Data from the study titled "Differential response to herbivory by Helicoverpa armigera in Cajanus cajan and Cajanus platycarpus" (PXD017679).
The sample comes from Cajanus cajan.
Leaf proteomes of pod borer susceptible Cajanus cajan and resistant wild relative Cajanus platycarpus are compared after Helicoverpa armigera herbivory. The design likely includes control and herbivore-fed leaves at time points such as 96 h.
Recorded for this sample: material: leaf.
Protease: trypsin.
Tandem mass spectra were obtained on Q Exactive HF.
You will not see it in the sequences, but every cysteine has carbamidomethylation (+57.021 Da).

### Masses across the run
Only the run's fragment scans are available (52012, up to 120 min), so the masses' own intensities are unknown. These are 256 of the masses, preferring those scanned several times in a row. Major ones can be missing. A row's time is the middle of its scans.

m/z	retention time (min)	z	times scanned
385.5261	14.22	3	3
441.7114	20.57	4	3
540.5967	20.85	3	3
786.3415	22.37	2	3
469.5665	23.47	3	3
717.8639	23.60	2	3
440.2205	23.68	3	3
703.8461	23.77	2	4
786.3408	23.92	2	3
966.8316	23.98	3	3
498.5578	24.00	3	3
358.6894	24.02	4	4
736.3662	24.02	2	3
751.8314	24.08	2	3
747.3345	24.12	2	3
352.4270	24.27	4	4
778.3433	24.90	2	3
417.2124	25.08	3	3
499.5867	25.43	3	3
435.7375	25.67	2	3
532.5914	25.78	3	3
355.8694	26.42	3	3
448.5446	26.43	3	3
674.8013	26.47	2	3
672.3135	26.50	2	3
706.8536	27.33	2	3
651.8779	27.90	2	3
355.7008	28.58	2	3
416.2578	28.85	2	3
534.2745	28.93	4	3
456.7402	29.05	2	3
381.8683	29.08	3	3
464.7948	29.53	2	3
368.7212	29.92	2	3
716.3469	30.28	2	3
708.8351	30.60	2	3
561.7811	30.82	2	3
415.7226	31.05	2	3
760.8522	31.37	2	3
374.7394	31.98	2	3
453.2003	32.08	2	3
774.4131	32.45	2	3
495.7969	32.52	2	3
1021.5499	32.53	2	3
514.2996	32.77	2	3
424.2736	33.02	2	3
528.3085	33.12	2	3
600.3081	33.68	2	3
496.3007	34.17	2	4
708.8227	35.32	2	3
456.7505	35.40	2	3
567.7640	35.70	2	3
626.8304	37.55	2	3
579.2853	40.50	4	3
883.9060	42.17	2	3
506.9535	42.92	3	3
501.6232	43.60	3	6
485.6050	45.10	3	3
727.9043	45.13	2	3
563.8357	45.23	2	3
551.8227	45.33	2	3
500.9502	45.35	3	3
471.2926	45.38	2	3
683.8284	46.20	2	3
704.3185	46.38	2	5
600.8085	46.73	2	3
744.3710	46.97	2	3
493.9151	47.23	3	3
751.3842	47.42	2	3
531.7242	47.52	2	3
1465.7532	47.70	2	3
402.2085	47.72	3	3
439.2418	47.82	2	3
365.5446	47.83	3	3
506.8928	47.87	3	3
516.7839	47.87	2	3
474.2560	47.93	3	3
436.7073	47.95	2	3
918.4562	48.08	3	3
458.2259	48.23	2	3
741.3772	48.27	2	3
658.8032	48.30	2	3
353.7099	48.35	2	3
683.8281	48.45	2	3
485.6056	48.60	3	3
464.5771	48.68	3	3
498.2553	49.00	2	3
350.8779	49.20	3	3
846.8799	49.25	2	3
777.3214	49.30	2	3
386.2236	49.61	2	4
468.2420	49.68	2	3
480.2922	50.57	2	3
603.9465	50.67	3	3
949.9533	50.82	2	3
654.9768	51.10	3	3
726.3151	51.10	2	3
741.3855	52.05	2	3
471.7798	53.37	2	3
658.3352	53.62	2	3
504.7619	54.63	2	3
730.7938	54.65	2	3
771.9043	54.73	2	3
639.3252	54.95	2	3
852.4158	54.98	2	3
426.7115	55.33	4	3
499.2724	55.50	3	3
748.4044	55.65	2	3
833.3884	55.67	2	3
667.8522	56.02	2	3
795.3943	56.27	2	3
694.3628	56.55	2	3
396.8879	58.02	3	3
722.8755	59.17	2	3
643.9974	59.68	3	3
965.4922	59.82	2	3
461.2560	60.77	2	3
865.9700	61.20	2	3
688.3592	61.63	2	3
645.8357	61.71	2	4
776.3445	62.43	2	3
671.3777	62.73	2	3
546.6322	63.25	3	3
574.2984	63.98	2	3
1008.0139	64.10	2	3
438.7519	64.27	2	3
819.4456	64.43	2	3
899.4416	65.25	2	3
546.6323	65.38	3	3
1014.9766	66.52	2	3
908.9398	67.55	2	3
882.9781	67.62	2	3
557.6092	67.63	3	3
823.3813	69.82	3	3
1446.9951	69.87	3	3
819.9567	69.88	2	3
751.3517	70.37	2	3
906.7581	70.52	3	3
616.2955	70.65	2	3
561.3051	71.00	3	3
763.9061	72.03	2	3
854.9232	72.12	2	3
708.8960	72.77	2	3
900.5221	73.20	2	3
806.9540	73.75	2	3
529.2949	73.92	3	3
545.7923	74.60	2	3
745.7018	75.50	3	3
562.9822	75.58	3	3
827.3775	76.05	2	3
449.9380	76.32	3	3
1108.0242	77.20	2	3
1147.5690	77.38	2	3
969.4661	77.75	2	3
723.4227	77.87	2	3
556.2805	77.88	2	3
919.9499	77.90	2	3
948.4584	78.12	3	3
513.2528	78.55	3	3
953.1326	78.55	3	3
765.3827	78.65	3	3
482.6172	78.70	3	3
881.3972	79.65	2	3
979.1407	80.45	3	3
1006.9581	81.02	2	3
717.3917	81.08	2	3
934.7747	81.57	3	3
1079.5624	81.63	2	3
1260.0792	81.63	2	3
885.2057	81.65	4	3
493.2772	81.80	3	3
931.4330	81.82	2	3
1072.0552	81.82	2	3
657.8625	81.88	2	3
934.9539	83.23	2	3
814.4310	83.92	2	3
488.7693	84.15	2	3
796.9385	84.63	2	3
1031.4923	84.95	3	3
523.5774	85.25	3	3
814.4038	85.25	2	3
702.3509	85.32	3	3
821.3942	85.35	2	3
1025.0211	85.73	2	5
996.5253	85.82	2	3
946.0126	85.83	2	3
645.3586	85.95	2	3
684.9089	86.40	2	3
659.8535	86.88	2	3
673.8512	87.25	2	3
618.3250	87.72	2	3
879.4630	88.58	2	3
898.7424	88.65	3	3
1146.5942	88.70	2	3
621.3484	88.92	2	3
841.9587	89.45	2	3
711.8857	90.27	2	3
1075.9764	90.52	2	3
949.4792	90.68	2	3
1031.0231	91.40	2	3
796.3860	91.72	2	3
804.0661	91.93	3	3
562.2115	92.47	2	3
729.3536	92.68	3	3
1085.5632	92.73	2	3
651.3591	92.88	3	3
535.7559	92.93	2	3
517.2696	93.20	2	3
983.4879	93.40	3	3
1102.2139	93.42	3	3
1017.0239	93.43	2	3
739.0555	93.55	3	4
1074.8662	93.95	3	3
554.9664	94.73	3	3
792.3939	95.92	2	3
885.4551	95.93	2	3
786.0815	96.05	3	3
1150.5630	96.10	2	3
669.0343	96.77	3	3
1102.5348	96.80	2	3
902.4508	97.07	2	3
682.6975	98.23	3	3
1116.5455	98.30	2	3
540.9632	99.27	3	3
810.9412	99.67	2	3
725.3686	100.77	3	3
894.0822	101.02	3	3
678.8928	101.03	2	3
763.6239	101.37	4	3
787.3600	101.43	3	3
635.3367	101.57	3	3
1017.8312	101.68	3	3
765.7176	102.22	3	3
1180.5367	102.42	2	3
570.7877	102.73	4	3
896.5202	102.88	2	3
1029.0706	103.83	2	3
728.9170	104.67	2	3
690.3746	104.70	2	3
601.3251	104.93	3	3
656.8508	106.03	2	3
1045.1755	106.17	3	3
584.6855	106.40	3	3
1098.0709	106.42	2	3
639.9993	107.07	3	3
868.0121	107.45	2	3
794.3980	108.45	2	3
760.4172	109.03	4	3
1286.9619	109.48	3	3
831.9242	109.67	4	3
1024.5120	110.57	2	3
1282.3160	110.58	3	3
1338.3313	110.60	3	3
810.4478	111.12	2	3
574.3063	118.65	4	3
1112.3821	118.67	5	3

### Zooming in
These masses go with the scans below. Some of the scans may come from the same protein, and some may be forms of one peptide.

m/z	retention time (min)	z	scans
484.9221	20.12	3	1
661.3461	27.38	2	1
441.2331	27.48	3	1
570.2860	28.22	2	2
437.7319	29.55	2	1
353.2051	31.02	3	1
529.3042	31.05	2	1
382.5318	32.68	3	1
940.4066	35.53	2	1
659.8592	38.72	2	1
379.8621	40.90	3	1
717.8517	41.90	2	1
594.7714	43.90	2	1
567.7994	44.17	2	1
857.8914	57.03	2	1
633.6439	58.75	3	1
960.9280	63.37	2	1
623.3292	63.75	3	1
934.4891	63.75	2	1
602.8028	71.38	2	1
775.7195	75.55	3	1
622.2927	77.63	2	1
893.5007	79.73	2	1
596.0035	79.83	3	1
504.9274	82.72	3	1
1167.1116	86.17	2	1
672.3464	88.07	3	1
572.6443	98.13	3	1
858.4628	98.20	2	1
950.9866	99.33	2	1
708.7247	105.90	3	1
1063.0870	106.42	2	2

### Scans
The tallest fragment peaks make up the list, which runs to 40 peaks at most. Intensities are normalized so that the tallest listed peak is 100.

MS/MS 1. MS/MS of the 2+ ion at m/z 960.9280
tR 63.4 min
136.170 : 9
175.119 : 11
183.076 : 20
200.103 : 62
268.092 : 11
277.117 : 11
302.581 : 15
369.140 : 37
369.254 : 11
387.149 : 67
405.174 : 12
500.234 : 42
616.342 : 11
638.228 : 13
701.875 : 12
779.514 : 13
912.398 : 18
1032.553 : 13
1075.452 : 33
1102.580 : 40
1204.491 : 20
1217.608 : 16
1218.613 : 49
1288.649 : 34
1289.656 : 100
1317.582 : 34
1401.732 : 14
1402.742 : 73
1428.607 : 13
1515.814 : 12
Explained peaks: b2-NH3 at 183.076, b2 at 200.103, int QFE at 405.174, int EQLE at 500.234, y7 at 912.398, y8 at 1075.452, y9 at 1204.491, y10 at 1317.582, y11-NH3 at 1428.607
Call: AQFEQLEYTEEDYQK
Match confidence: 0.90
Source protein: 4-hydroxy-3-methylbut-2-en-1-yl diphosphate synthase (ferredoxin), chloroplastic (KK1_038311, A0A151RCK5)
Another precursor seems to contribute: DSTTIIADAATKDELQAR, charge 2, m/z 959.99; its peaks: y1 at 175.119, y5 at 616.342, y10 at 1102.580, y11 at 1217.608, y12 at 1288.649, y13 at 1401.732

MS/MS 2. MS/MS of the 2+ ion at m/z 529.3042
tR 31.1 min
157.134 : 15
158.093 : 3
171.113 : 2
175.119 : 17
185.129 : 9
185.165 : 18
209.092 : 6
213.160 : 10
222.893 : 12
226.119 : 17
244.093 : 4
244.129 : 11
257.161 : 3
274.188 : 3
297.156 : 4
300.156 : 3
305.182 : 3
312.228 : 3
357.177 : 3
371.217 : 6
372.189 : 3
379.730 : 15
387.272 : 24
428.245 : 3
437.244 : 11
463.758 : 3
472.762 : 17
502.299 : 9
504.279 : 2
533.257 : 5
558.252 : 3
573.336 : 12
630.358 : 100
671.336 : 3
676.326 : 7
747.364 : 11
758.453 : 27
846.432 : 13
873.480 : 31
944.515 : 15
Explained peaks: a2 at 157.134, y1-NH3 at 158.093, y1 at 175.119, b2 at 185.129, int GAD at 244.093, int DK at 244.129, y2-NH3 at 257.161, y2 at 274.188, b3 at 300.156, int GADI at 357.177, y7-NH3++ at 371.217, int ADKG at 372.189, y7++ at 379.730, y3 at 387.272, y8++ at 437.244, y9-H2O++ at 463.758, y9++ at 472.762, y4 at 502.299, y5 at 573.336, y6 at 630.358, b7 at 671.336, y7 at 758.453, y8 at 873.480, y9 at 944.515
Call: IADKGADIVR
Match confidence: 0.99
Source protein: 4-hydroxy-3-methylbut-2-en-1-yl diphosphate synthase (ferredoxin), chloroplastic (KK1_038311, A0A151RCK5)
Another precursor seems to contribute: IVVAGDQATGK, charge 2, m/z 529.80; its peaks: b2 at 213.160, y3 at 305.182, b3 at 312.228, y5 at 504.279, y7 at 676.326, y8 at 747.364, y9 at 846.432

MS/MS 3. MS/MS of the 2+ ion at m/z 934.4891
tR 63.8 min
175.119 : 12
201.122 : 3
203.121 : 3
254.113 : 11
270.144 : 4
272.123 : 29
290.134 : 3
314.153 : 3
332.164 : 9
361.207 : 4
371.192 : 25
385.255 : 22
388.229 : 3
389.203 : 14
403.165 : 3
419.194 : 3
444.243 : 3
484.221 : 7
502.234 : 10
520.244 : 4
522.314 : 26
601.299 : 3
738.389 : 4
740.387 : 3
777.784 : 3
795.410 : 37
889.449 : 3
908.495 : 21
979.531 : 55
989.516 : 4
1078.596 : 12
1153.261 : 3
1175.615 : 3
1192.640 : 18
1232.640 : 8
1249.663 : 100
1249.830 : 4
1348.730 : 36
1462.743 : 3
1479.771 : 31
Explained peaks: y1 at 175.119, int TV at 201.122, b3-H2O at 272.123, b3 at 290.134, int TVM-H2O at 314.153, int TVM at 332.164, a4 at 361.207, b4-H2O at 371.192, y3 at 385.255, b4 at 389.203, int STVM at 419.194, b5-H2O at 502.234, b5 at 520.244, y4 at 522.314, b6-H2O at 601.299, y6 at 738.389, y14++ at 740.387, y7 at 795.410, b9 at 889.449, y8 at 908.495, y9 at 979.531, y10 at 1078.596, y11-NH3 at 1175.615, y11 at 1192.640, y12-NH3 at 1232.640, y12 at 1249.663, y13 at 1348.730, y14-NH3 at 1462.743, y14 at 1479.771
Call: TSTVMVGNVAIGSEHPIR
Match confidence: 0.99
Source protein: 4-hydroxy-3-methylbut-2-en-1-yl diphosphate synthase (ferredoxin), chloroplastic (KK1_038311, A0A151RCK5)

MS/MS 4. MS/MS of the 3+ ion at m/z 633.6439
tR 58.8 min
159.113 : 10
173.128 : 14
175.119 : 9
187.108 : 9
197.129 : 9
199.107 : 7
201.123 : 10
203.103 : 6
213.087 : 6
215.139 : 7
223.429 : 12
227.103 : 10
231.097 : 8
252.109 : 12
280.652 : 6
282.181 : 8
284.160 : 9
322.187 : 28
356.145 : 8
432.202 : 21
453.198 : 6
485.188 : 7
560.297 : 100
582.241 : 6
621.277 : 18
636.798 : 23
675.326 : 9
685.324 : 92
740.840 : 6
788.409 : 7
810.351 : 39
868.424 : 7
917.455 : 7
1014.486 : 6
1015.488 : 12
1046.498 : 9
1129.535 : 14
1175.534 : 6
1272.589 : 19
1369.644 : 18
Explained peaks: a2 at 159.113, int SL-CO at 173.128, b2 at 187.108, int LT-H2O at 197.129, int EP-CO at 199.107, int SL at 201.123, int TE-CO at 203.103, int DP at 213.087, int LT at 215.139, int EP at 227.103, int TE at 231.097, y4++ at 280.652, b3-H2O at 282.181, int PEE at 356.145, int EPPE at 453.198, int PEEE at 485.188, y4 at 560.297, int PPEEE at 582.241, y10++ at 636.798, y5 at 675.326, y11++ at 685.324, y12-H2O++ at 740.840, y6 at 788.409, y7 at 917.455, y8 at 1046.498, y9 at 1175.534, y10 at 1272.589, y11 at 1369.644
Call: VSLTEPPEEEIDPCRK
Match confidence: 0.99
Source protein: 4-hydroxy-3-methylbut-2-en-1-yl diphosphate synthase (ferredoxin), chloroplastic (KK1_038311, A0A151RCK5)

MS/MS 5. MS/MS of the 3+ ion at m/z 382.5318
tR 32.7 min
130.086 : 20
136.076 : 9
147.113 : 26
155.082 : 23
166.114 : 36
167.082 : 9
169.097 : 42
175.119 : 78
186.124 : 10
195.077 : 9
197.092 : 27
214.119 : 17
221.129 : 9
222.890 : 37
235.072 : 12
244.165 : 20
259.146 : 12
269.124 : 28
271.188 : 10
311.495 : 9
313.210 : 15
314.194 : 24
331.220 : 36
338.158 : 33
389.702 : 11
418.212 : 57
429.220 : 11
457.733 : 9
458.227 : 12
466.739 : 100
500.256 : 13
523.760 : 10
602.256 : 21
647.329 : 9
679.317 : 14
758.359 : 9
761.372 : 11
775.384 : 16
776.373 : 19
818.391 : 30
Explained peaks: int PG at 155.082, y2++ at 166.114, y1 at 175.119, a2 at 186.124, b2-NH3 at 197.092, b2 at 214.119, y4++ at 259.146, int NPG at 269.124, y8+++ at 311.495, y2-H2O at 313.210, y2-NH3 at 314.194, y2 at 331.220, y6++ at 389.702, y7++ at 418.212, y3-NH3 at 429.220, y8-H2O++ at 457.733, y8-NH3++ at 458.227, y8++ at 466.739, y4-NH3 at 500.256, y9++ at 523.760, int PGNFAD at 602.256, y5-NH3 at 647.329, y6-NH3 at 761.372, y7-NH3 at 818.391
Call: VNPGNFADRR
Match confidence: 0.99
Source protein: 4-hydroxy-3-methylbut-2-en-1-yl diphosphate synthase (ferredoxin), chloroplastic (KK1_038311, A0A151RCK5)

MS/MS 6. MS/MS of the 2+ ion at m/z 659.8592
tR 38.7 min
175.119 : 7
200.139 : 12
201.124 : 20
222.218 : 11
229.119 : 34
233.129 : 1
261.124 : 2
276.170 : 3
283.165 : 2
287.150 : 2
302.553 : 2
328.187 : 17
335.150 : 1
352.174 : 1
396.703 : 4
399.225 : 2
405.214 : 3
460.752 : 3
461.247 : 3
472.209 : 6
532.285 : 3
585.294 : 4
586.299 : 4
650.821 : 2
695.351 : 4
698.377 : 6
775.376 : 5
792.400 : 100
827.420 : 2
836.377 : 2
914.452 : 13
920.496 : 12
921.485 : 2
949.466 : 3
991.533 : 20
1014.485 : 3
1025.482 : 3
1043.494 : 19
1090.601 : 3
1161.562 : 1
Explained peaks: y1 at 175.119, a2 at 201.124, b2 at 229.119, b3 at 328.187, b4 at 399.225, y7++ at 460.752, y7 at 920.496, y8 at 991.533, y9 at 1090.601
Call: DLVAVFDEVRR
Match confidence: 0.55
Source protein: Transposon Ty3-I Gag-Pol polyprotein (KK1_020949, A0A151UBJ7), if the peptide is right
Another precursor seems to contribute: FKESELIHCR, charge 2, m/z 659.83; its peaks: b2 at 276.170, y2 at 335.150, b3 at 405.214, y3 at 472.209, y4 at 585.294, y5 at 698.377, y6 at 827.420, y7 at 914.452, y8 at 1043.494

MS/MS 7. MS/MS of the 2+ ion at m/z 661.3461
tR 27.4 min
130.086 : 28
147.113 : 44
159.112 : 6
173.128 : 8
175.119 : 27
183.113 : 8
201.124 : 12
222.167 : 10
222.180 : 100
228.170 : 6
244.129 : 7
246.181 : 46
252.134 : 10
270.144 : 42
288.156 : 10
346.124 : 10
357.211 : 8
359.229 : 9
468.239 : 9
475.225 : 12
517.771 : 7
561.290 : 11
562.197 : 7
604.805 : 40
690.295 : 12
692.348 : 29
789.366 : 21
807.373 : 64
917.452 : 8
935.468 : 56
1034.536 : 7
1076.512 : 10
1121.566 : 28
Explained peaks: y1-NH3 at 130.086, y1 at 147.113, a2 at 173.128, b2-H2O at 183.113, b2 at 201.124, y2-H2O at 228.170, int KD at 244.129, y2 at 246.181, b3-H2O at 270.144, b3 at 288.156, int SEE at 346.124, y3-H2O at 357.211, y8++ at 468.239, y9++ at 517.771, y10++ at 561.290, y11++ at 604.805, y6 at 692.348, y7-H2O at 789.366, y7 at 807.373, y8-H2O at 917.452, y8 at 935.468, y9 at 1034.536, b10 at 1076.512, y10 at 1121.566
Call: LSSVKDTSEEVK
Match confidence: 0.99
Source protein: ATP synthase subunit b', chloroplastic (KK1_035149, A0A151RLH1)

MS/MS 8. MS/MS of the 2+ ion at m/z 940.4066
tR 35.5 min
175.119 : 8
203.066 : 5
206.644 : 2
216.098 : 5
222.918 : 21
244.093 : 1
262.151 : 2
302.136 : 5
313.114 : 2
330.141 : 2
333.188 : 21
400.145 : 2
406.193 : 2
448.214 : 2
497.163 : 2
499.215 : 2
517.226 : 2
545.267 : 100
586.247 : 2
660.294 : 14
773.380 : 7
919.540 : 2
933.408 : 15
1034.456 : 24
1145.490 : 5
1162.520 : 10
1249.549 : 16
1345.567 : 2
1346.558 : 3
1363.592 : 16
Explained peaks: none made
Call: unidentified

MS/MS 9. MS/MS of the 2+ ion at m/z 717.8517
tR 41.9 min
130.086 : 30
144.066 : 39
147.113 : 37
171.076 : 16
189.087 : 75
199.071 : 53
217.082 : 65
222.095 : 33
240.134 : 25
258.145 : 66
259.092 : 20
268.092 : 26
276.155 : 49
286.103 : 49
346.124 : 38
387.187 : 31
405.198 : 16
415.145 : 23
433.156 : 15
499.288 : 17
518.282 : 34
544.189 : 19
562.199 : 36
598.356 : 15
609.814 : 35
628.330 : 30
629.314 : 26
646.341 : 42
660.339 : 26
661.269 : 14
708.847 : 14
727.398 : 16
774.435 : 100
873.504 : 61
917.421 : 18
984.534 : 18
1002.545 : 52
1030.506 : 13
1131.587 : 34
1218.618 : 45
Explained peaks: y1-NH3 at 130.086, y1 at 147.113, a2 at 189.087, b2-H2O at 199.071, b2 at 217.082, y2-H2O at 258.145, int EE at 259.092, y2 at 276.155, b3-H2O at 286.103, int SEE at 346.124, y3-H2O at 387.187, y3 at 405.198, b4-H2O at 415.145, b4 at 433.156, int KQLE at 499.288, y4 at 518.282, b5-H2O at 544.189, b5 at 562.199, y10++ at 609.814, y5-H2O at 628.330, y5-NH3 at 629.314, y5 at 646.341, y11++ at 660.339, b6 at 661.269, p-H2O++ at 708.847, y6 at 774.435, y7 at 873.504, b8 at 917.421, y8-H2O at 984.534, y8 at 1002.545, b9 at 1030.506, y9 at 1131.587, y10 at 1218.618
Call: DTSEEVKQLEEK
Match confidence: 0.99
Source protein: ATP synthase subunit b', chloroplastic (KK1_035149, A0A151RLH1)

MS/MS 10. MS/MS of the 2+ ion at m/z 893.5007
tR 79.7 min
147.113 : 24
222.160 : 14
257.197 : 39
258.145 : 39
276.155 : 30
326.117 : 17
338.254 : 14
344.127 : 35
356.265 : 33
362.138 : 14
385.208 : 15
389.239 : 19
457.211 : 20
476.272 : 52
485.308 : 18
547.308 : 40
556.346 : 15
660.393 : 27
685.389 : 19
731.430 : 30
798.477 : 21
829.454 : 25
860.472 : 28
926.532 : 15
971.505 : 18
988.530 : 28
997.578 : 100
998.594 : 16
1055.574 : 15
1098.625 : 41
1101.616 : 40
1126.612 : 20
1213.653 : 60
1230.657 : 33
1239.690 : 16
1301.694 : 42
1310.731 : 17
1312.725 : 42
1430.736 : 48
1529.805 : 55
Explained peaks: y1 at 147.113, b2 at 257.197, y2-H2O at 258.145, y2 at 276.155, b3-H2O at 338.254, b3 at 356.265, int EALA at 385.208, y3 at 389.239, y4 at 476.272, b4 at 485.308, y5 at 547.308, b5 at 556.346, y6 at 660.393, b6 at 685.389, y7 at 731.430, b7 at 798.477, y15++ at 829.454, y8 at 860.472, b8 at 926.532, y9-NH3 at 971.505, y9 at 988.530, b9 at 1055.574, y10 at 1101.616, b10 at 1126.612, y11 at 1230.657, b11 at 1239.690, y12 at 1301.694, b12 at 1310.731, y13 at 1430.736, y14 at 1529.805
Call: KKVEAELQEALASLEK
Match confidence: 0.99
Source protein: ATP synthase subunit b', chloroplastic (KK1_035149, A0A151RLH1)
Another precursor seems to contribute: EMTIVDTPGTNVILQR, charge 2, m/z 893.97; its peaks: b3 at 362.138, y9 at 997.578, y10 at 1098.625, y11 at 1213.653, y12 at 1312.725

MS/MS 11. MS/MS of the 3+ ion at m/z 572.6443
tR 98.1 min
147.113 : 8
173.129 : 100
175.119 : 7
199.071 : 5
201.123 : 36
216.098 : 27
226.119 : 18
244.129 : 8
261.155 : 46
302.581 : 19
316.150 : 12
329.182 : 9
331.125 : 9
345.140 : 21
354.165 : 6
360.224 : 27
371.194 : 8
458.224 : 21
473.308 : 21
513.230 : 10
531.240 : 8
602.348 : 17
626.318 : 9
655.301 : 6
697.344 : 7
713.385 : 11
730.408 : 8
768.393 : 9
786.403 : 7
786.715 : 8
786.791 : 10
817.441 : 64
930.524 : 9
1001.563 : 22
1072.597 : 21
Explained peaks: y1 at 147.113, a2 at 173.129, b2 at 201.123, int SQ at 216.098, y2-NH3 at 244.129, y2 at 261.155, b3 at 316.150, int SQI at 329.182, int DSQ at 331.125, int SQE at 345.140, y3 at 360.224, int QEI at 371.194, int LSQE at 458.224, y4 at 473.308, b5-H2O at 513.230, b5 at 531.240, y5 at 602.348, b6-H2O at 626.318, y6-NH3 at 713.385, y6 at 730.408, b8-H2O at 768.393, b8 at 786.403, y7 at 817.441, y8 at 930.524, y9 at 1001.563, y10 at 1072.597
Call: SLDSQIAALSQEIVNK
Match confidence: 0.99
Source protein: ATP synthase subunit b', chloroplastic (KK1_035149, A0A151RLH1)

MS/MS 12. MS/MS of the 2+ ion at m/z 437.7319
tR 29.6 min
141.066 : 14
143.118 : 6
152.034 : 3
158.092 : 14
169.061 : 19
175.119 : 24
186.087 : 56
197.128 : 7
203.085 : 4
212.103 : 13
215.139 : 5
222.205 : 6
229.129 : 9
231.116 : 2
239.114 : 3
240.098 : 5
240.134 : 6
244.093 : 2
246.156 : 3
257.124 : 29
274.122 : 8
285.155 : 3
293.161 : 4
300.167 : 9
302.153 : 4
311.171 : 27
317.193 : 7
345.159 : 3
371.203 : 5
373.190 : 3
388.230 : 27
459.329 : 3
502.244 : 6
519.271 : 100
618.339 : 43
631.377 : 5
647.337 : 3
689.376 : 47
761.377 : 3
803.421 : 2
Explained peaks: a2 at 158.092, b2-NH3 at 169.061, y1 at 175.119, b2 at 186.087, int MA at 203.085, a3 at 229.129, int VM at 231.116, b3-H2O at 239.114, b3-NH3 at 240.098, y2 at 246.156, b3 at 257.124, int MAA at 274.122, int NAV at 285.155, y3-NH3 at 300.167, int AVM at 302.153, y3 at 317.193, int MAAA at 345.159, y4-NH3 at 371.203, int AVMA at 373.190, y4 at 388.230, y5-NH3 at 502.244, y5 at 519.271, y6 at 618.339, y7 at 689.376, y8 at 803.421
Call: ANAVMAAAR
Match confidence: 0.99
Source protein: ATP synthase subunit b', chloroplastic (KK1_035149, A0A151RLH1)

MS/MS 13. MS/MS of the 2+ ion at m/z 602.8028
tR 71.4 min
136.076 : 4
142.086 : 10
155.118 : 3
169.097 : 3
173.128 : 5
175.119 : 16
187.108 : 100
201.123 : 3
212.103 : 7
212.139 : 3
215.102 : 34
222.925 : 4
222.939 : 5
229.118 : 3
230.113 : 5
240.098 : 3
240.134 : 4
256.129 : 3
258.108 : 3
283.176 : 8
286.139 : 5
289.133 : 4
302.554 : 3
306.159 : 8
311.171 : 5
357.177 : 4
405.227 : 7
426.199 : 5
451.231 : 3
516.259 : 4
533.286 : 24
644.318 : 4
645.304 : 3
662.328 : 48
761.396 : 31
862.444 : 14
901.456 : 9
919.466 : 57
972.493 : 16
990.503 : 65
Explained peaks: int TV-CO at 173.128, y1 at 175.119, a2 at 187.108, int TV at 201.123, int AGT-H2O at 212.103, b2 at 215.102, int VE at 229.118, int AGT at 230.113, int EQ-H2O at 240.098, int EQ at 258.108, b3 at 286.139, y2-NH3 at 289.133, y2 at 306.159, int VEQ at 357.177, y3 at 405.227, b5-H2O at 426.199, y8-H2O++ at 451.231, y4-NH3 at 516.259, y4 at 533.286, y5-H2O at 644.318, y5-NH3 at 645.304, y5 at 662.328, y6 at 761.396, y7 at 862.444, y8-H2O at 901.456, y8 at 919.466, y9-H2O at 972.493, y9 at 990.503
Call: DVAGTVEQVMR
Match confidence: 0.99
Source protein: 4-hydroxy-3-methylbut-2-en-1-yl diphosphate synthase (ferredoxin), chloroplastic (KK1_038311, A0A151RCK5)

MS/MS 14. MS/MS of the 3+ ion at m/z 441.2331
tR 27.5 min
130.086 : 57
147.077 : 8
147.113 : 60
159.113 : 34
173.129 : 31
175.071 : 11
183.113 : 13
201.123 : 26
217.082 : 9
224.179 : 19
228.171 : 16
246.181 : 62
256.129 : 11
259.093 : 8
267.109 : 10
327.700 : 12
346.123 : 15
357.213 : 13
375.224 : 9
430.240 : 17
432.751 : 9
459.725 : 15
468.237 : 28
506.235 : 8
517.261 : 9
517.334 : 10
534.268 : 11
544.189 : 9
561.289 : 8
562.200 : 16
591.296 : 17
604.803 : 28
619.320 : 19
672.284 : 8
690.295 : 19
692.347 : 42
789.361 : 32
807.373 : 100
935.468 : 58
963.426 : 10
Same neutral mass as scan 7, in a different charge state and at about the same time. Shared peaks include that scan's y1, y2, y6, y7, y8, y8++, y10++ and y11++.
Explained peaks: y1-NH3 at 130.086, int SS-CO at 147.077, y1 at 147.113, a2 at 173.129, int SS at 175.071, b2-H2O at 183.113, b2 at 201.123, int DT at 217.082, y2-H2O at 228.171, y2 at 246.181, int EE at 259.093, int SEE at 346.123, y3-H2O at 357.213, y3 at 375.224, y8-NH3++ at 459.725, y8++ at 468.237, y10++ at 561.289, y5 at 591.296, y11++ at 604.803, y6 at 692.347, y7-H2O at 789.361, y7 at 807.373, y8 at 935.468
Call: LSSVKDTSEEVK
Match confidence: 0.99
Source protein: ATP synthase subunit b', chloroplastic (KK1_035149, A0A151RLH1)

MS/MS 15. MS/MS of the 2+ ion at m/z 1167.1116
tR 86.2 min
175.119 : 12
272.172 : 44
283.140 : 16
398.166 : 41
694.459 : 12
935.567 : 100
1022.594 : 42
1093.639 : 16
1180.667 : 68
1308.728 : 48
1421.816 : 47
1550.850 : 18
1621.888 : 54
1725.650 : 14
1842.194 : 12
Explained peaks: y1 at 175.119, y2 at 272.172, int PGQ at 283.140, int PGQD at 398.166, y6 at 694.459, y9 at 935.567, y10 at 1022.594, y11 at 1093.639, y12 at 1180.667, y13 at 1308.728, y14 at 1421.816, y15 at 1550.850, y16 at 1621.888
Call: SNPGQDIAELQSASPGSPLLVPR
Match confidence: 0.99
Source protein: 4-hydroxy-3-methylbut-2-en-1-yl diphosphate synthase (ferredoxin), chloroplastic (KK1_038311, A0A151RCK5)

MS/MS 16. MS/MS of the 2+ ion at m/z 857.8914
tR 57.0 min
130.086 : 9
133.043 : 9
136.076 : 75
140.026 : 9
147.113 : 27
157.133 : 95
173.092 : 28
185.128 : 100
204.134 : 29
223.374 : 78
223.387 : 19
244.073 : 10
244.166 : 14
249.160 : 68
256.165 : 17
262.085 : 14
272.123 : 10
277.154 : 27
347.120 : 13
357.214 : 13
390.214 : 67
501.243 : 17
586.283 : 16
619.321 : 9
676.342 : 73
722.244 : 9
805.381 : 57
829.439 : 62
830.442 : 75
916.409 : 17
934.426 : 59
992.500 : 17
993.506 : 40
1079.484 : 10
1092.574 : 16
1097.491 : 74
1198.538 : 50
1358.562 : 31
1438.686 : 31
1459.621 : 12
Explained peaks: y1-NH3 at 130.086, immonium C(cam) at 133.043, immonium Y at 136.076, y1 at 147.113, a2 at 157.133, int AT at 173.092, b2 at 185.128, y2 at 204.134, int TC-H2O at 244.073, b3 at 256.165, int TC at 262.085, b4 at 357.214, y3 at 390.214, y4-NH3 at 501.243, y5 at 619.321, y6 at 676.342, y7 at 805.381, y8-H2O at 916.409, y8 at 934.426, y9-H2O at 1079.484, y9 at 1097.491, y10 at 1198.538, y11 at 1358.562, y12 at 1459.621
Call: ALATCTYEEGTQWGK
Match confidence: 0.99
Source protein: Cellulose synthase-like protein E6 (KK1_006107, A0A151U2H9)

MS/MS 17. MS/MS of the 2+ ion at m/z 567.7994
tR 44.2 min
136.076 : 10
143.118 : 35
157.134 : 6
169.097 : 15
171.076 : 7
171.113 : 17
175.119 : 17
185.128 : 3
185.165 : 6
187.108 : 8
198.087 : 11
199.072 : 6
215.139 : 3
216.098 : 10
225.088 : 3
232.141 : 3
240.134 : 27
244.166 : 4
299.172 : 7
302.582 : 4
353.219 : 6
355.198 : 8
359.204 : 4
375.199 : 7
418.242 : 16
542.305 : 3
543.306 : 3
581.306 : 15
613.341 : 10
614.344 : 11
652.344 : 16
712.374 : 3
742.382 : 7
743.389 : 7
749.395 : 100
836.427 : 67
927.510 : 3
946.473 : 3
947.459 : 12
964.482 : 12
Explained peaks: immonium Y at 136.076, a2 at 143.118, int PA at 169.097, b2 at 171.113, y1 at 175.119, int SV at 187.108, int QS-H2O at 198.087, int QS at 216.098, y2 at 232.141, b3 at 299.172, y7++ at 375.199, y4 at 418.242, y5 at 581.306, y6 at 652.344, y7 at 749.395, y8 at 836.427, y9-H2O at 946.473, y9-NH3 at 947.459, y9 at 964.482
Call: GLQSPAYSVGR
Match confidence: 0.99
Source protein: Choline monooxygenase, chloroplastic (KK1_025508, A0A151SCL4)

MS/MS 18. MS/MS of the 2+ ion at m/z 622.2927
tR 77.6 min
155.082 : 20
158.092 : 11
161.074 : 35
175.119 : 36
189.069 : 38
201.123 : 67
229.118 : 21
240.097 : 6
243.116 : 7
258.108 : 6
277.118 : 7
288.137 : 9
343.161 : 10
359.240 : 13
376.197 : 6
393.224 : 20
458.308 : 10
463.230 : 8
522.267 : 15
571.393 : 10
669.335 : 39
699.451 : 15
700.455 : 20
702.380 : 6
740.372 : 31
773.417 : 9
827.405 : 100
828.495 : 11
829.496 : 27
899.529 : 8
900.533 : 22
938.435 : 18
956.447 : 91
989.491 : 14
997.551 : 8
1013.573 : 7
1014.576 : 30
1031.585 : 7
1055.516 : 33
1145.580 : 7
Explained peaks: y1-NH3 at 158.092, a2 at 161.074, y1 at 175.119, b2 at 189.069, int FE at 277.118, b3 at 288.137, y3-NH3 at 376.197, y3 at 393.224, y4 at 522.267, y5 at 669.335, y6 at 740.372, y7 at 827.405, y8-H2O at 938.435, y8 at 956.447, y9 at 1055.516
Call: GMVESAFEFAR
Match confidence: 0.99
Source protein: 4-hydroxy-3-methylbut-2-en-1-yl diphosphate synthase (ferredoxin), chloroplastic (KK1_038311, A0A151RCK5)
Another precursor seems to contribute: DINAEQLVALR, charge 2, m/z 621.35; its peaks: b2 at 229.118, b3 at 343.161, y3 at 359.240, y4 at 458.308, y5 at 571.393, y6 at 699.451, y7 at 828.495, y8 at 899.529, y9 at 1013.573

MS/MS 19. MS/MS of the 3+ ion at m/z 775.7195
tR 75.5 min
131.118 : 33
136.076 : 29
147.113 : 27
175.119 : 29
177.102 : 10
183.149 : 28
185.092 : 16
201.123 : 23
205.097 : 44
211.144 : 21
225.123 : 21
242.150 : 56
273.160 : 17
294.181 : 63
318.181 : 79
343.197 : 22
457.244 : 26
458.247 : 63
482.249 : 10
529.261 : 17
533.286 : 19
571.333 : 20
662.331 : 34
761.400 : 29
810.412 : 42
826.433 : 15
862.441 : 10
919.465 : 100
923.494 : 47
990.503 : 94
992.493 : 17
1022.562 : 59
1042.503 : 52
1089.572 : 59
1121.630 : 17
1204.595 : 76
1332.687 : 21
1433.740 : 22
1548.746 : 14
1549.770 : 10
Compared with scan 13, this peptide measures about 1120.55 Da heavier. The peaks in common include that scan's y1, y4, y5, y6, y7, y8 and y9.
Explained peaks: y1 at 175.119, int TV at 201.123, b2-NH3 at 225.123, b2 at 242.150, b3 at 343.197, y4 at 533.286, y5 at 662.331, y6 at 761.400, y7 at 862.441, y8 at 919.465, y9 at 990.503, y19++ at 1042.503, y10 at 1089.572, y11 at 1204.595, y12 at 1332.687, y13 at 1433.740
Call: IQTMTTTDTKDVAGTVEQVMR
Match confidence: 0.99
Source protein: 4-hydroxy-3-methylbut-2-en-1-yl diphosphate synthase (ferredoxin), chloroplastic (KK1_038311, A0A151RCK5)

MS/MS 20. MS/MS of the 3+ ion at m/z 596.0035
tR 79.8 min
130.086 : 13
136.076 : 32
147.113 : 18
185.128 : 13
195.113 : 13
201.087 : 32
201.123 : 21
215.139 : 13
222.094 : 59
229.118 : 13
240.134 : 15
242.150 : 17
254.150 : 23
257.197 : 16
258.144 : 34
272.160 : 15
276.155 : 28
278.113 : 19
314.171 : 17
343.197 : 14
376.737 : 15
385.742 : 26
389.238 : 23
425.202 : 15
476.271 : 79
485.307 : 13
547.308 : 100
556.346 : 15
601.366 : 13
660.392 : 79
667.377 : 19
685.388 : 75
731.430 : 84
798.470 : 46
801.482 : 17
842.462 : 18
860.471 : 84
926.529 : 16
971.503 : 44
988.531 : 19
Same neutral mass as scan 10, in a different charge state and at about the same time. Recurring here: scan 10's y2, y3, y4, y5, y6, y7, y8 and y9.
Explained peaks: y1-NH3 at 130.086, y1 at 147.113, int AL at 185.128, int EA at 201.087, int SL at 201.123, int VE at 229.118, int LQ at 242.150, int LAS-H2O at 254.150, b2 at 257.197, y2-H2O at 258.144, int LAS at 272.160, y2 at 276.155, int AEL at 314.171, b6++ at 343.197, y3 at 389.238, y4 at 476.271, b4 at 485.307, y5 at 547.308, b5 at 556.346, y6 at 660.392, b6-H2O at 667.377, b6 at 685.388, y7 at 731.430, b7 at 798.470, y8-H2O at 842.462, y8 at 860.471, b8 at 926.529, y9-NH3 at 971.503, y9 at 988.531
Call: KKVEAELQEALASLEK
Match confidence: 0.99
Source protein: ATP synthase subunit b', chloroplastic (KK1_035149, A0A151RLH1)

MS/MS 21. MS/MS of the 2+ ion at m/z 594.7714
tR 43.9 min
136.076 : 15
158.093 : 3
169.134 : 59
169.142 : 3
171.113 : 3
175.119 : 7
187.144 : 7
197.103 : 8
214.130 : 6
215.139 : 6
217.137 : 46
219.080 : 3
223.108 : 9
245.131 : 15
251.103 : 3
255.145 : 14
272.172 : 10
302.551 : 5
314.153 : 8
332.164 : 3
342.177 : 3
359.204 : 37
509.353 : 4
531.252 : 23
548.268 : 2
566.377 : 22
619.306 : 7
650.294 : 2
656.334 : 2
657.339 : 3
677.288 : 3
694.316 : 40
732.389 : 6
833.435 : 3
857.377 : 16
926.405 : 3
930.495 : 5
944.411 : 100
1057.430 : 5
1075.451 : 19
Explained peaks: immonium Y at 136.076, y1-NH3 at 158.093, y1 at 175.119, a2 at 217.137, int MS at 219.080, int SY-CO at 223.108, b2 at 245.131, int SY at 251.103, y2-NH3 at 255.145, y2 at 272.172, b3-H2O at 314.153, b3 at 332.164, y3-NH3 at 342.177, y3 at 359.204, y5 at 531.252, y6-NH3 at 677.288, y6 at 694.316, y7 at 857.377, y8-H2O at 926.405, y8 at 944.411, y9 at 1075.451
Call: IMSYYGDSPR
Match confidence: 0.99
Source protein: 4-hydroxy-3-methylbut-2-en-1-yl diphosphate synthase (ferredoxin), chloroplastic (KK1_038311, A0A151RCK5)

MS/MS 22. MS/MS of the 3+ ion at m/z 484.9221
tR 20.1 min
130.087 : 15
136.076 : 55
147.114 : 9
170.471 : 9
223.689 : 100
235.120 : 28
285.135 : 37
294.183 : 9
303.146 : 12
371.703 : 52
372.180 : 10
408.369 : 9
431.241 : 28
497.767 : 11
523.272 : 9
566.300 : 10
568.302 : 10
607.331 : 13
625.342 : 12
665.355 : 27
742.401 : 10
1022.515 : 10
Explained peaks: y1-NH3 at 130.087, immonium Y at 136.076, y1 at 147.114, y2 at 294.183, int PHH at 372.180, y3 at 431.241, y4 at 568.302, b5-H2O at 607.331, b5 at 625.342, y5 at 665.355, b8 at 1022.515
Call: EKRPNYPHHFK
Match confidence: 0.99
Source protein: Cellulose synthase-like protein E6 (KK1_006107, A0A151U2H9)

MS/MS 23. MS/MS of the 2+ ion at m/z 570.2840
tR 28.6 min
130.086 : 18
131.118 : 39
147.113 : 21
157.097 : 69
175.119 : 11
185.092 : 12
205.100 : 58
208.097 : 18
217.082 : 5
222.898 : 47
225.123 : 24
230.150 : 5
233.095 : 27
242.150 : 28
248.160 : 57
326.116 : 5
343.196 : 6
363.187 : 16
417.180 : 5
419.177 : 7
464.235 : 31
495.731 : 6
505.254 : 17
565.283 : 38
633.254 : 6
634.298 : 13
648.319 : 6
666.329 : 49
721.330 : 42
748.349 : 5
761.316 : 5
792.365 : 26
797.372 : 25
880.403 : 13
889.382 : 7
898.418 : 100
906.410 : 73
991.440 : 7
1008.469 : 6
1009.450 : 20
Against scan 19, the neutral mass is about 1185.58 Da lighter. The peaks in common include scan 19's b2 and b3. Shifted by that mass: that scan's y13 to 248.160 (y2 here).
Explained peaks: y1-NH3 at 130.086, y1 at 147.113, int TD at 217.082, b2-NH3 at 225.123, y2-H2O at 230.150, b2 at 242.150, y2 at 248.160, b3 at 343.196, y3 at 363.187, int TTTD at 419.177, y4 at 464.235, y5 at 565.283, y6-H2O at 648.319, y6 at 666.329, y7 at 797.372, y8-H2O at 880.403, y8 at 898.418, y9-H2O at 1008.469, y9-NH3 at 1009.450
Call: IQTMTTTDTK
Match confidence: 0.99
Source protein: 4-hydroxy-3-methylbut-2-en-1-yl diphosphate synthase (ferredoxin), chloroplastic (KK1_038311, A0A151RCK5)
Another precursor seems to contribute: TMNASECVAR, charge 2, m/z 569.75; its peaks: y1 at 175.119, b2 at 233.095, y4 at 505.254, y5 at 634.298, y6 at 721.330, y7 at 792.365, y8 at 906.410

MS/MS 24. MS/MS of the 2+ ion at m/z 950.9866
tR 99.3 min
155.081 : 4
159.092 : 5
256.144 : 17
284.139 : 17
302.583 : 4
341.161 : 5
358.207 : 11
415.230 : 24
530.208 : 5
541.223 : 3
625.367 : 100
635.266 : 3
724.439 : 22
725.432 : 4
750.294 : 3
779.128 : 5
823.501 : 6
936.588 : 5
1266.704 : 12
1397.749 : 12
Explained peaks: int GP at 155.081, immonium W at 159.092, int PW-CO at 256.144, int PW at 284.139, int GPW at 341.161, y3 at 358.207, y4 at 415.230, int PWMD at 530.208, y6 at 625.367, b5 at 635.266, y7 at 724.439, b6 at 750.294, y8 at 823.501, y9 at 936.588, y12 at 1266.704, y13 at 1397.749
Call: YGPWMDTNLVVPLGPNK
Match confidence: 0.99
Source protein: Choline monooxygenase, chloroplastic (KK1_025508, A0A151SCL4)

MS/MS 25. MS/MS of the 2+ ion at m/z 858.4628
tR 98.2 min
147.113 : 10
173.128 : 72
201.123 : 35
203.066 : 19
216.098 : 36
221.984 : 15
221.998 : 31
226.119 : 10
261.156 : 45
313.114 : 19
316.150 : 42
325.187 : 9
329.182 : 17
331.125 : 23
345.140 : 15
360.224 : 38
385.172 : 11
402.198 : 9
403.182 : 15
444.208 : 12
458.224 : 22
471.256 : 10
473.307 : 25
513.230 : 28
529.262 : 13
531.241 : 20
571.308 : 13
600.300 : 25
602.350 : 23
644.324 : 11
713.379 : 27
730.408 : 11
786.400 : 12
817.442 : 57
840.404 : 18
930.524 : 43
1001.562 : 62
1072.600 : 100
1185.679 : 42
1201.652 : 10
Same neutral mass as scan 11, in a different charge state and at about the same time. Shared peaks include scan 11's y3, y4, y5, y6, y7, y8, y9 and y10.
Explained peaks: y1 at 147.113, a2 at 173.128, b2 at 201.123, int DS at 203.066, int SQ at 216.098, y2 at 261.156, int DSQ-H2O at 313.114, b3 at 316.150, int SQI at 329.182, int DSQ at 331.125, int SQE at 345.140, y3 at 360.224, b4-H2O at 385.172, b4 at 403.182, int LDSQ at 444.208, int LSQE at 458.224, y4 at 473.307, b5-H2O at 513.230, b5 at 531.241, y5 at 602.350, b6 at 644.324, y6-NH3 at 713.379, y6 at 730.408, b8 at 786.400, y7 at 817.442, y8 at 930.524, y9 at 1001.562, y10 at 1072.600, y11 at 1185.679
Call: SLDSQIAALSQEIVNK
Match confidence: 0.99
Source protein: ATP synthase subunit b', chloroplastic (KK1_035149, A0A151RLH1)

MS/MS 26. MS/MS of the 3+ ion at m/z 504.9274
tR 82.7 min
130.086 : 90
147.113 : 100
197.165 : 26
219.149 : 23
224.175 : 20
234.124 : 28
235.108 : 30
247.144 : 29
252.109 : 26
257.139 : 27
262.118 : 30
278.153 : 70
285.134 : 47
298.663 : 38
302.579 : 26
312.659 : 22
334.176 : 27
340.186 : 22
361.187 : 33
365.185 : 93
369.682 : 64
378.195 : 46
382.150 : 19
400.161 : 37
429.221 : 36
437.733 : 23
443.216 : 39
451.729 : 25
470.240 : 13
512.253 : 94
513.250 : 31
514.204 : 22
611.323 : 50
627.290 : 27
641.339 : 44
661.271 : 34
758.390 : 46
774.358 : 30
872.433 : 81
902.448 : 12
Explained peaks: y1-NH3 at 130.086, y1 at 147.113, int FV-CO at 219.149, b2-H2O at 224.175, int NF-CO at 234.124, int FS at 235.108, int FV at 247.144, int HN at 252.109, int FH-CO at 257.139, int NF at 262.118, y2 at 278.153, int FH at 285.134, b5-NH3++ at 312.659, int VFS at 334.176, b3-NH3 at 340.186, int NFV at 361.187, y3 at 365.185, b6-NH3++ at 369.682, b6++ at 378.195, int DFH at 400.161, b7-NH3++ at 443.216, b7++ at 451.729, y4 at 512.253, int DFHN at 514.204, y5 at 611.323, y10-H2O++ at 627.290, b5 at 641.339, y6 at 758.390, y7 at 872.433, b7 at 902.448
Call: KLDFHNFVFSMK
Match confidence: 0.99
Source protein: 4-hydroxy-3-methylbut-2-en-1-yl diphosphate synthase (ferredoxin), chloroplastic (KK1_038311, A0A151RCK5)

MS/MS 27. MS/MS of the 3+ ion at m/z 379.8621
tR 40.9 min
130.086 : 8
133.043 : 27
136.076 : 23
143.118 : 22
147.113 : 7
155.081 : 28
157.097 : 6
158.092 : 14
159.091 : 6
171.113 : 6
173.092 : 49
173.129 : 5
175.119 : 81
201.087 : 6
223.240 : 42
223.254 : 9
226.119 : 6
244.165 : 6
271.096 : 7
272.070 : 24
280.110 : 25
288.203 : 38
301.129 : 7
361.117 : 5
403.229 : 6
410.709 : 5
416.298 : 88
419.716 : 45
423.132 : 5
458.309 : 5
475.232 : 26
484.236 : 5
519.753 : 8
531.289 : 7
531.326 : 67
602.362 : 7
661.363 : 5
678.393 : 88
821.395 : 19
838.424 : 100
Explained peaks: immonium C(cam) at 133.043, a2 at 143.118, y1-NH3 at 158.092, b2 at 171.113, int AE-CO at 173.092, y1 at 175.119, int AE at 201.087, y2 at 288.203, int AEC at 361.117, y6-H2O++ at 410.709, y3 at 416.298, y6++ at 419.716, int CFD at 423.132, y7-H2O++ at 475.232, y7++ at 484.236, y8++ at 519.753, y4 at 531.326, y5-NH3 at 661.363, y5 at 678.393, y6-NH3 at 821.395, y6 at 838.424
Call: VAECFDKIR
Match confidence: 0.99
Source protein: 4-hydroxy-3-methylbut-2-en-1-yl diphosphate synthase (ferredoxin), chloroplastic (KK1_038311, A0A151RCK5)

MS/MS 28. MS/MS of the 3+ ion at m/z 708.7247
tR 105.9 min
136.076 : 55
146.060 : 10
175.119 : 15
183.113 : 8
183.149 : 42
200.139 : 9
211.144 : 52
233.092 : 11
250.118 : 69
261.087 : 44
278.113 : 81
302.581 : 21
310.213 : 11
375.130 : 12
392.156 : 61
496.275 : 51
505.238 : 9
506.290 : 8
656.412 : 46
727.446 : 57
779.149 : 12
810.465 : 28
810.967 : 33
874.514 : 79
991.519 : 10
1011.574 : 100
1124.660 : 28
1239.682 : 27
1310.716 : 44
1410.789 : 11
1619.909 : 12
Explained peaks: immonium Y at 136.076, y1 at 175.119, int IP-CO at 183.149, int IP at 211.144, a2 at 250.118, b2-NH3 at 261.087, b2 at 278.113, int PLV at 310.213, b3-NH3 at 375.130, b3 at 392.156, int PLVAD at 496.275, b4 at 505.238, y9++ at 506.290, y6 at 656.412, y7 at 727.446, y15++ at 810.465, y15++ iso1 at 810.967, y8 at 874.514, y9 at 1011.574, y10 at 1124.660, y11 at 1239.682, y12 at 1310.716
Call: NYNIPLVADIHFAPTVALR
Match confidence: 0.99
Source protein: 4-hydroxy-3-methylbut-2-en-1-yl diphosphate synthase (ferredoxin), chloroplastic (KK1_038311, A0A151RCK5)

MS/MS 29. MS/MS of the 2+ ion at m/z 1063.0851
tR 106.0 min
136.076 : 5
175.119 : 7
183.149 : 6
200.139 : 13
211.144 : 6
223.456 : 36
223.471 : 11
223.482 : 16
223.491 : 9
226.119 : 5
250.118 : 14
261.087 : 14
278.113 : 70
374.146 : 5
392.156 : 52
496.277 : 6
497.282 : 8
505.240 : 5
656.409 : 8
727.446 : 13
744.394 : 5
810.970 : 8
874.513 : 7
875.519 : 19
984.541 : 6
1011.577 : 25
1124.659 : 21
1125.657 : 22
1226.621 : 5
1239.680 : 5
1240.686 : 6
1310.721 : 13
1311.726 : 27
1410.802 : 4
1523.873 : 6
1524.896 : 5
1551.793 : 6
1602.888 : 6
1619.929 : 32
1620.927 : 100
Explained peaks: immonium Y at 136.076, y1 at 175.119, int IP-CO at 183.149, int IP at 211.144, a2 at 250.118, b2-NH3 at 261.087, b2 at 278.113, b3-H2O at 374.146, b3 at 392.156, int PLVAD at 496.277, y9-H2O++ at 497.282, b4 at 505.240, y6 at 656.409, y7 at 727.446, y8 at 874.513, y8 iso1 at 875.519, y9 at 1011.577, y10 at 1124.659, y10 iso1 at 1125.657, y11 at 1239.680, y11 iso1 at 1240.686, y12 at 1310.721, y12 iso1 at 1311.726, y15-NH3 at 1602.888, y15 at 1619.929, y15 iso1 at 1620.927
Call: NYNIPLVADIHFAPTVALR with an M+1 precursor
Match confidence: 0.99
Source protein: 4-hydroxy-3-methylbut-2-en-1-yl diphosphate synthase (ferredoxin), chloroplastic (KK1_038311, A0A151RCK5)

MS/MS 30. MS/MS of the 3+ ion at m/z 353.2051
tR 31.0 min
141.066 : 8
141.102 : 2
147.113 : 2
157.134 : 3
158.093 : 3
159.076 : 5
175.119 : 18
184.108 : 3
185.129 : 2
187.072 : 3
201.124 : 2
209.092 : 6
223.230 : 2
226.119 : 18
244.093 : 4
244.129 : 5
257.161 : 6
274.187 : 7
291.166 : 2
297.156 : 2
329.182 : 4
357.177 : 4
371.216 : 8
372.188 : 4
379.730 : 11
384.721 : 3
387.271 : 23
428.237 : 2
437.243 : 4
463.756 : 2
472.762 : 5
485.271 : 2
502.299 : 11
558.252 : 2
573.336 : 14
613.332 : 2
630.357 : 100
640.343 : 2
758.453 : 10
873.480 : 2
The same neutral mass as scan 2, in a different charge state and at about the same time. Shared peaks include that scan's y4, y5, y6, y7, y7++, y8, y8++ and y9++.
Explained peaks: a2 at 157.134, y1-NH3 at 158.093, int AD-CO at 159.076, y1 at 175.119, b2 at 185.129, int AD at 187.072, int GAD at 244.093, int DK at 244.129, y2-NH3 at 257.161, y2 at 274.187, int GADI at 357.177, y7-NH3++ at 371.216, int ADKG at 372.188, y7++ at 379.730, y3 at 387.271, y8-H2O++ at 428.237, y8++ at 437.243, y9-H2O++ at 463.756, y9++ at 472.762, b5 at 485.271, y4 at 502.299, y5 at 573.336, y6-NH3 at 613.332, y6 at 630.357, y7 at 758.453, y8 at 873.480
Call: IADKGADIVR
Match confidence: 0.99
Source protein: 4-hydroxy-3-methylbut-2-en-1-yl diphosphate synthase (ferredoxin), chloroplastic (KK1_038311, A0A151RCK5)

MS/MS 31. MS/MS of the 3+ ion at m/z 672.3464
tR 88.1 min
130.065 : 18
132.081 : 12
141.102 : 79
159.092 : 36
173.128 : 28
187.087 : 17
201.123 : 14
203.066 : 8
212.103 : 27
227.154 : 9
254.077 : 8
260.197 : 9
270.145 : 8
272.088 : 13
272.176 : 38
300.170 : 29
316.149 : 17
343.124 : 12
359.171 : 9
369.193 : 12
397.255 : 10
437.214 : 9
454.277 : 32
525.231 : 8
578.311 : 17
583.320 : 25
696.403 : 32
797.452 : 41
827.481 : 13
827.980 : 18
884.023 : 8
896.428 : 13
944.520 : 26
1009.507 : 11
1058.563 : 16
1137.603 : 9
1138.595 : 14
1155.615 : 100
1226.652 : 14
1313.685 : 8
Explained peaks: immonium W at 159.092, int SL-CO at 173.128, int SL at 201.123, int DS at 203.066, int PN at 212.103, y2 at 260.197, a2 at 272.176, b2 at 300.170, int SLD at 316.149, int PNF at 359.171, b3-H2O at 369.193, y3 at 397.255, int LEGH at 437.214, y4 at 454.277, y10++ at 578.311, y5 at 583.320, y6 at 696.403, y7 at 797.452, y8 at 944.520, y9 at 1058.563, y10-H2O at 1137.603, y10-NH3 at 1138.595, y10 at 1155.615, y11 at 1226.652, y12 at 1313.685
Call: IWSLDSSAPNFTLEGHLK
Match confidence: 0.99
Source protein: Beta'-coat protein (KK1_031489, A0A151RWI2)

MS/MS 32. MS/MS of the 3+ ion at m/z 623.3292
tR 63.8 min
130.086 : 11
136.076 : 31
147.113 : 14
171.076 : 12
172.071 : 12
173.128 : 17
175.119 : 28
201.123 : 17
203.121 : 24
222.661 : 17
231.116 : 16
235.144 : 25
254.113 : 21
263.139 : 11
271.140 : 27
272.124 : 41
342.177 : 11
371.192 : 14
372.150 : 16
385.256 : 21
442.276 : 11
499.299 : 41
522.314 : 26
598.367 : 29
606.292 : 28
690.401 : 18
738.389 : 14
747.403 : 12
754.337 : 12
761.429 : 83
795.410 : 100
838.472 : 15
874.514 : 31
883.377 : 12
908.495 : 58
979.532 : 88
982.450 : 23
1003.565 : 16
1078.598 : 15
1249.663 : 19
Same neutral mass as scan 3, in a different charge state and at about the same time. The peaks in common include that scan's y3, y4, y6, y7, y8, y9, y10 and y12.
Explained peaks: b2-H2O at 171.076, int GN at 172.071, int TV-CO at 173.128, y1 at 175.119, int TV at 201.123, int VM-CO at 203.121, int VM at 231.116, int VGN at 271.140, b3-H2O at 272.124, int GNVA at 342.177, b4-H2O at 371.192, y3 at 385.256, y4 at 522.314, y6 at 738.389, y7 at 795.410, y8 at 908.495, y9 at 979.532, y10 at 1078.598, y12 at 1249.663
Call: TSTVMVGNVAIGSEHPIR
Match confidence: 0.99
Source protein: 4-hydroxy-3-methylbut-2-en-1-yl diphosphate synthase (ferredoxin), chloroplastic (KK1_038311, A0A151RCK5)

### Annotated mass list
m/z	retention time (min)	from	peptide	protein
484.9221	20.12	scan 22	EKRPNYPHHFK	Cellulose synthase-like protein E6 (A0A151U2H9)
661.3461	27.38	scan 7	LSSVKDTSEEVK	ATP synthase subunit b', chloroplastic (A0A151RLH1)
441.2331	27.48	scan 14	LSSVKDTSEEVK	ATP synthase subunit b', chloroplastic (A0A151RLH1)
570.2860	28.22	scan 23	IQTMTTTDTK	4-hydroxy-3-methylbut-2-en-1-yl diphosphate synthase (ferredoxin), chloroplastic (A0A151RCK5)
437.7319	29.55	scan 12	ANAVMAAAR	ATP synthase subunit b', chloroplastic (A0A151RLH1)
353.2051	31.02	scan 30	IADKGADIVR	4-hydroxy-3-methylbut-2-en-1-yl diphosphate synthase (ferredoxin), chloroplastic (A0A151RCK5)
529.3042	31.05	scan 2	IADKGADIVR	4-hydroxy-3-methylbut-2-en-1-yl diphosphate synthase (ferredoxin), chloroplastic (A0A151RCK5)
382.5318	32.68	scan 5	VNPGNFADRR	4-hydroxy-3-methylbut-2-en-1-yl diphosphate synthase (ferredoxin), chloroplastic (A0A151RCK5)
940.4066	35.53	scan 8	unassigned	-
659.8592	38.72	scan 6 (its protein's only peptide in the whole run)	DLVAVFDEVRR (uncertain)	Transposon Ty3-I Gag-Pol polyprotein (A0A151UBJ7), if the peptide is right (rests on one peptide)
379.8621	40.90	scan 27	VAECFDKIR	4-hydroxy-3-methylbut-2-en-1-yl diphosphate synthase (ferredoxin), chloroplastic (A0A151RCK5)
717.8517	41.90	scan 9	DTSEEVKQLEEK	ATP synthase subunit b', chloroplastic (A0A151RLH1)
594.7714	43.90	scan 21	IMSYYGDSPR	4-hydroxy-3-methylbut-2-en-1-yl diphosphate synthase (ferredoxin), chloroplastic (A0A151RCK5)
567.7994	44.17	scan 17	GLQSPAYSVGR	Choline monooxygenase, chloroplastic (A0A151SCL4)
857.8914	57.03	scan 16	ALATCTYEEGTQWGK	Cellulose synthase-like protein E6 (A0A151U2H9)
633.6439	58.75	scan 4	VSLTEPPEEEIDPCRK	4-hydroxy-3-methylbut-2-en-1-yl diphosphate synthase (ferredoxin), chloroplastic (A0A151RCK5)
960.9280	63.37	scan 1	AQFEQLEYTEEDYQK	4-hydroxy-3-methylbut-2-en-1-yl diphosphate synthase (ferredoxin), chloroplastic (A0A151RCK5)
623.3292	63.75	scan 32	TSTVMVGNVAIGSEHPIR	4-hydroxy-3-methylbut-2-en-1-yl diphosphate synthase (ferredoxin), chloroplastic (A0A151RCK5)
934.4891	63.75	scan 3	TSTVMVGNVAIGSEHPIR	4-hydroxy-3-methylbut-2-en-1-yl diphosphate synthase (ferredoxin), chloroplastic (A0A151RCK5)
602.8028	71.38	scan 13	DVAGTVEQVMR	4-hydroxy-3-methylbut-2-en-1-yl diphosphate synthase (ferredoxin), chloroplastic (A0A151RCK5)
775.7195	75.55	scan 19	IQTMTTTDTKDVAGTVEQVMR	4-hydroxy-3-methylbut-2-en-1-yl diphosphate synthase (ferredoxin), chloroplastic (A0A151RCK5)
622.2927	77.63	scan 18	GMVESAFEFAR	4-hydroxy-3-methylbut-2-en-1-yl diphosphate synthase (ferredoxin), chloroplastic (A0A151RCK5)
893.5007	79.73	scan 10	KKVEAELQEALASLEK	ATP synthase subunit b', chloroplastic (A0A151RLH1)
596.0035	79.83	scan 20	KKVEAELQEALASLEK	ATP synthase subunit b', chloroplastic (A0A151RLH1)
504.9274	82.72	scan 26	KLDFHNFVFSMK	4-hydroxy-3-methylbut-2-en-1-yl diphosphate synthase (ferredoxin), chloroplastic (A0A151RCK5)
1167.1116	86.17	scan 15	SNPGQDIAELQSASPGSPLLVPR	4-hydroxy-3-methylbut-2-en-1-yl diphosphate synthase (ferredoxin), chloroplastic (A0A151RCK5)
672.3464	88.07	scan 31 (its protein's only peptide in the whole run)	IWSLDSSAPNFTLEGHLK	Beta'-coat protein (A0A151RWI2) (rests on one peptide)
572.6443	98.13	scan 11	SLDSQIAALSQEIVNK	ATP synthase subunit b', chloroplastic (A0A151RLH1)
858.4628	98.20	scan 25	SLDSQIAALSQEIVNK	ATP synthase subunit b', chloroplastic (A0A151RLH1)
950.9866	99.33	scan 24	YGPWMDTNLVVPLGPNK	Choline monooxygenase, chloroplastic (A0A151SCL4)
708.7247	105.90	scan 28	NYNIPLVADIHFAPTVALR	4-hydroxy-3-methylbut-2-en-1-yl diphosphate synthase (ferredoxin), chloroplastic (A0A151RCK5)
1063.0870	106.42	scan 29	NYNIPLVADIHFAPTVALR with an M+1 precursor	4-hydroxy-3-methylbut-2-en-1-yl diphosphate synthase (ferredoxin), chloroplastic (A0A151RCK5)

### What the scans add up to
- Scans 1, 2, 3, 4, 5, 13, 15, 18, 19, 21, 23, 26, 27, 28, 29, 30 and 32: 14 peptides of 4-hydroxy-3-methylbut-2-en-1-yl diphosphate synthase (ferredoxin), chloroplastic (KK1_038311, A0A151RCK5). These scans cover residues 50-72, 87-135, 158-210, 246-266, 270-281 and 343-358 of its 740 residues.
- Scans 7, 9, 10, 11, 12, 14, 20 and 25: 5 peptides of ATP synthase subunit b', chloroplastic (KK1_035149, A0A151RLH1). These scans cover residues 119-144, 171-186 and 194-209 of its 214 residues.
- Scans 16 and 22: 2 peptides of Cellulose synthase-like protein E6 (KK1_006107, A0A151U2H9). These scans cover residues 166-176 and 313-327 of its 573 residues.
- Scans 17 and 24: 2 peptides of Choline monooxygenase, chloroplastic (KK1_025508, A0A151SCL4). These scans cover residues 324-340 and 384-394 of its 416 residues.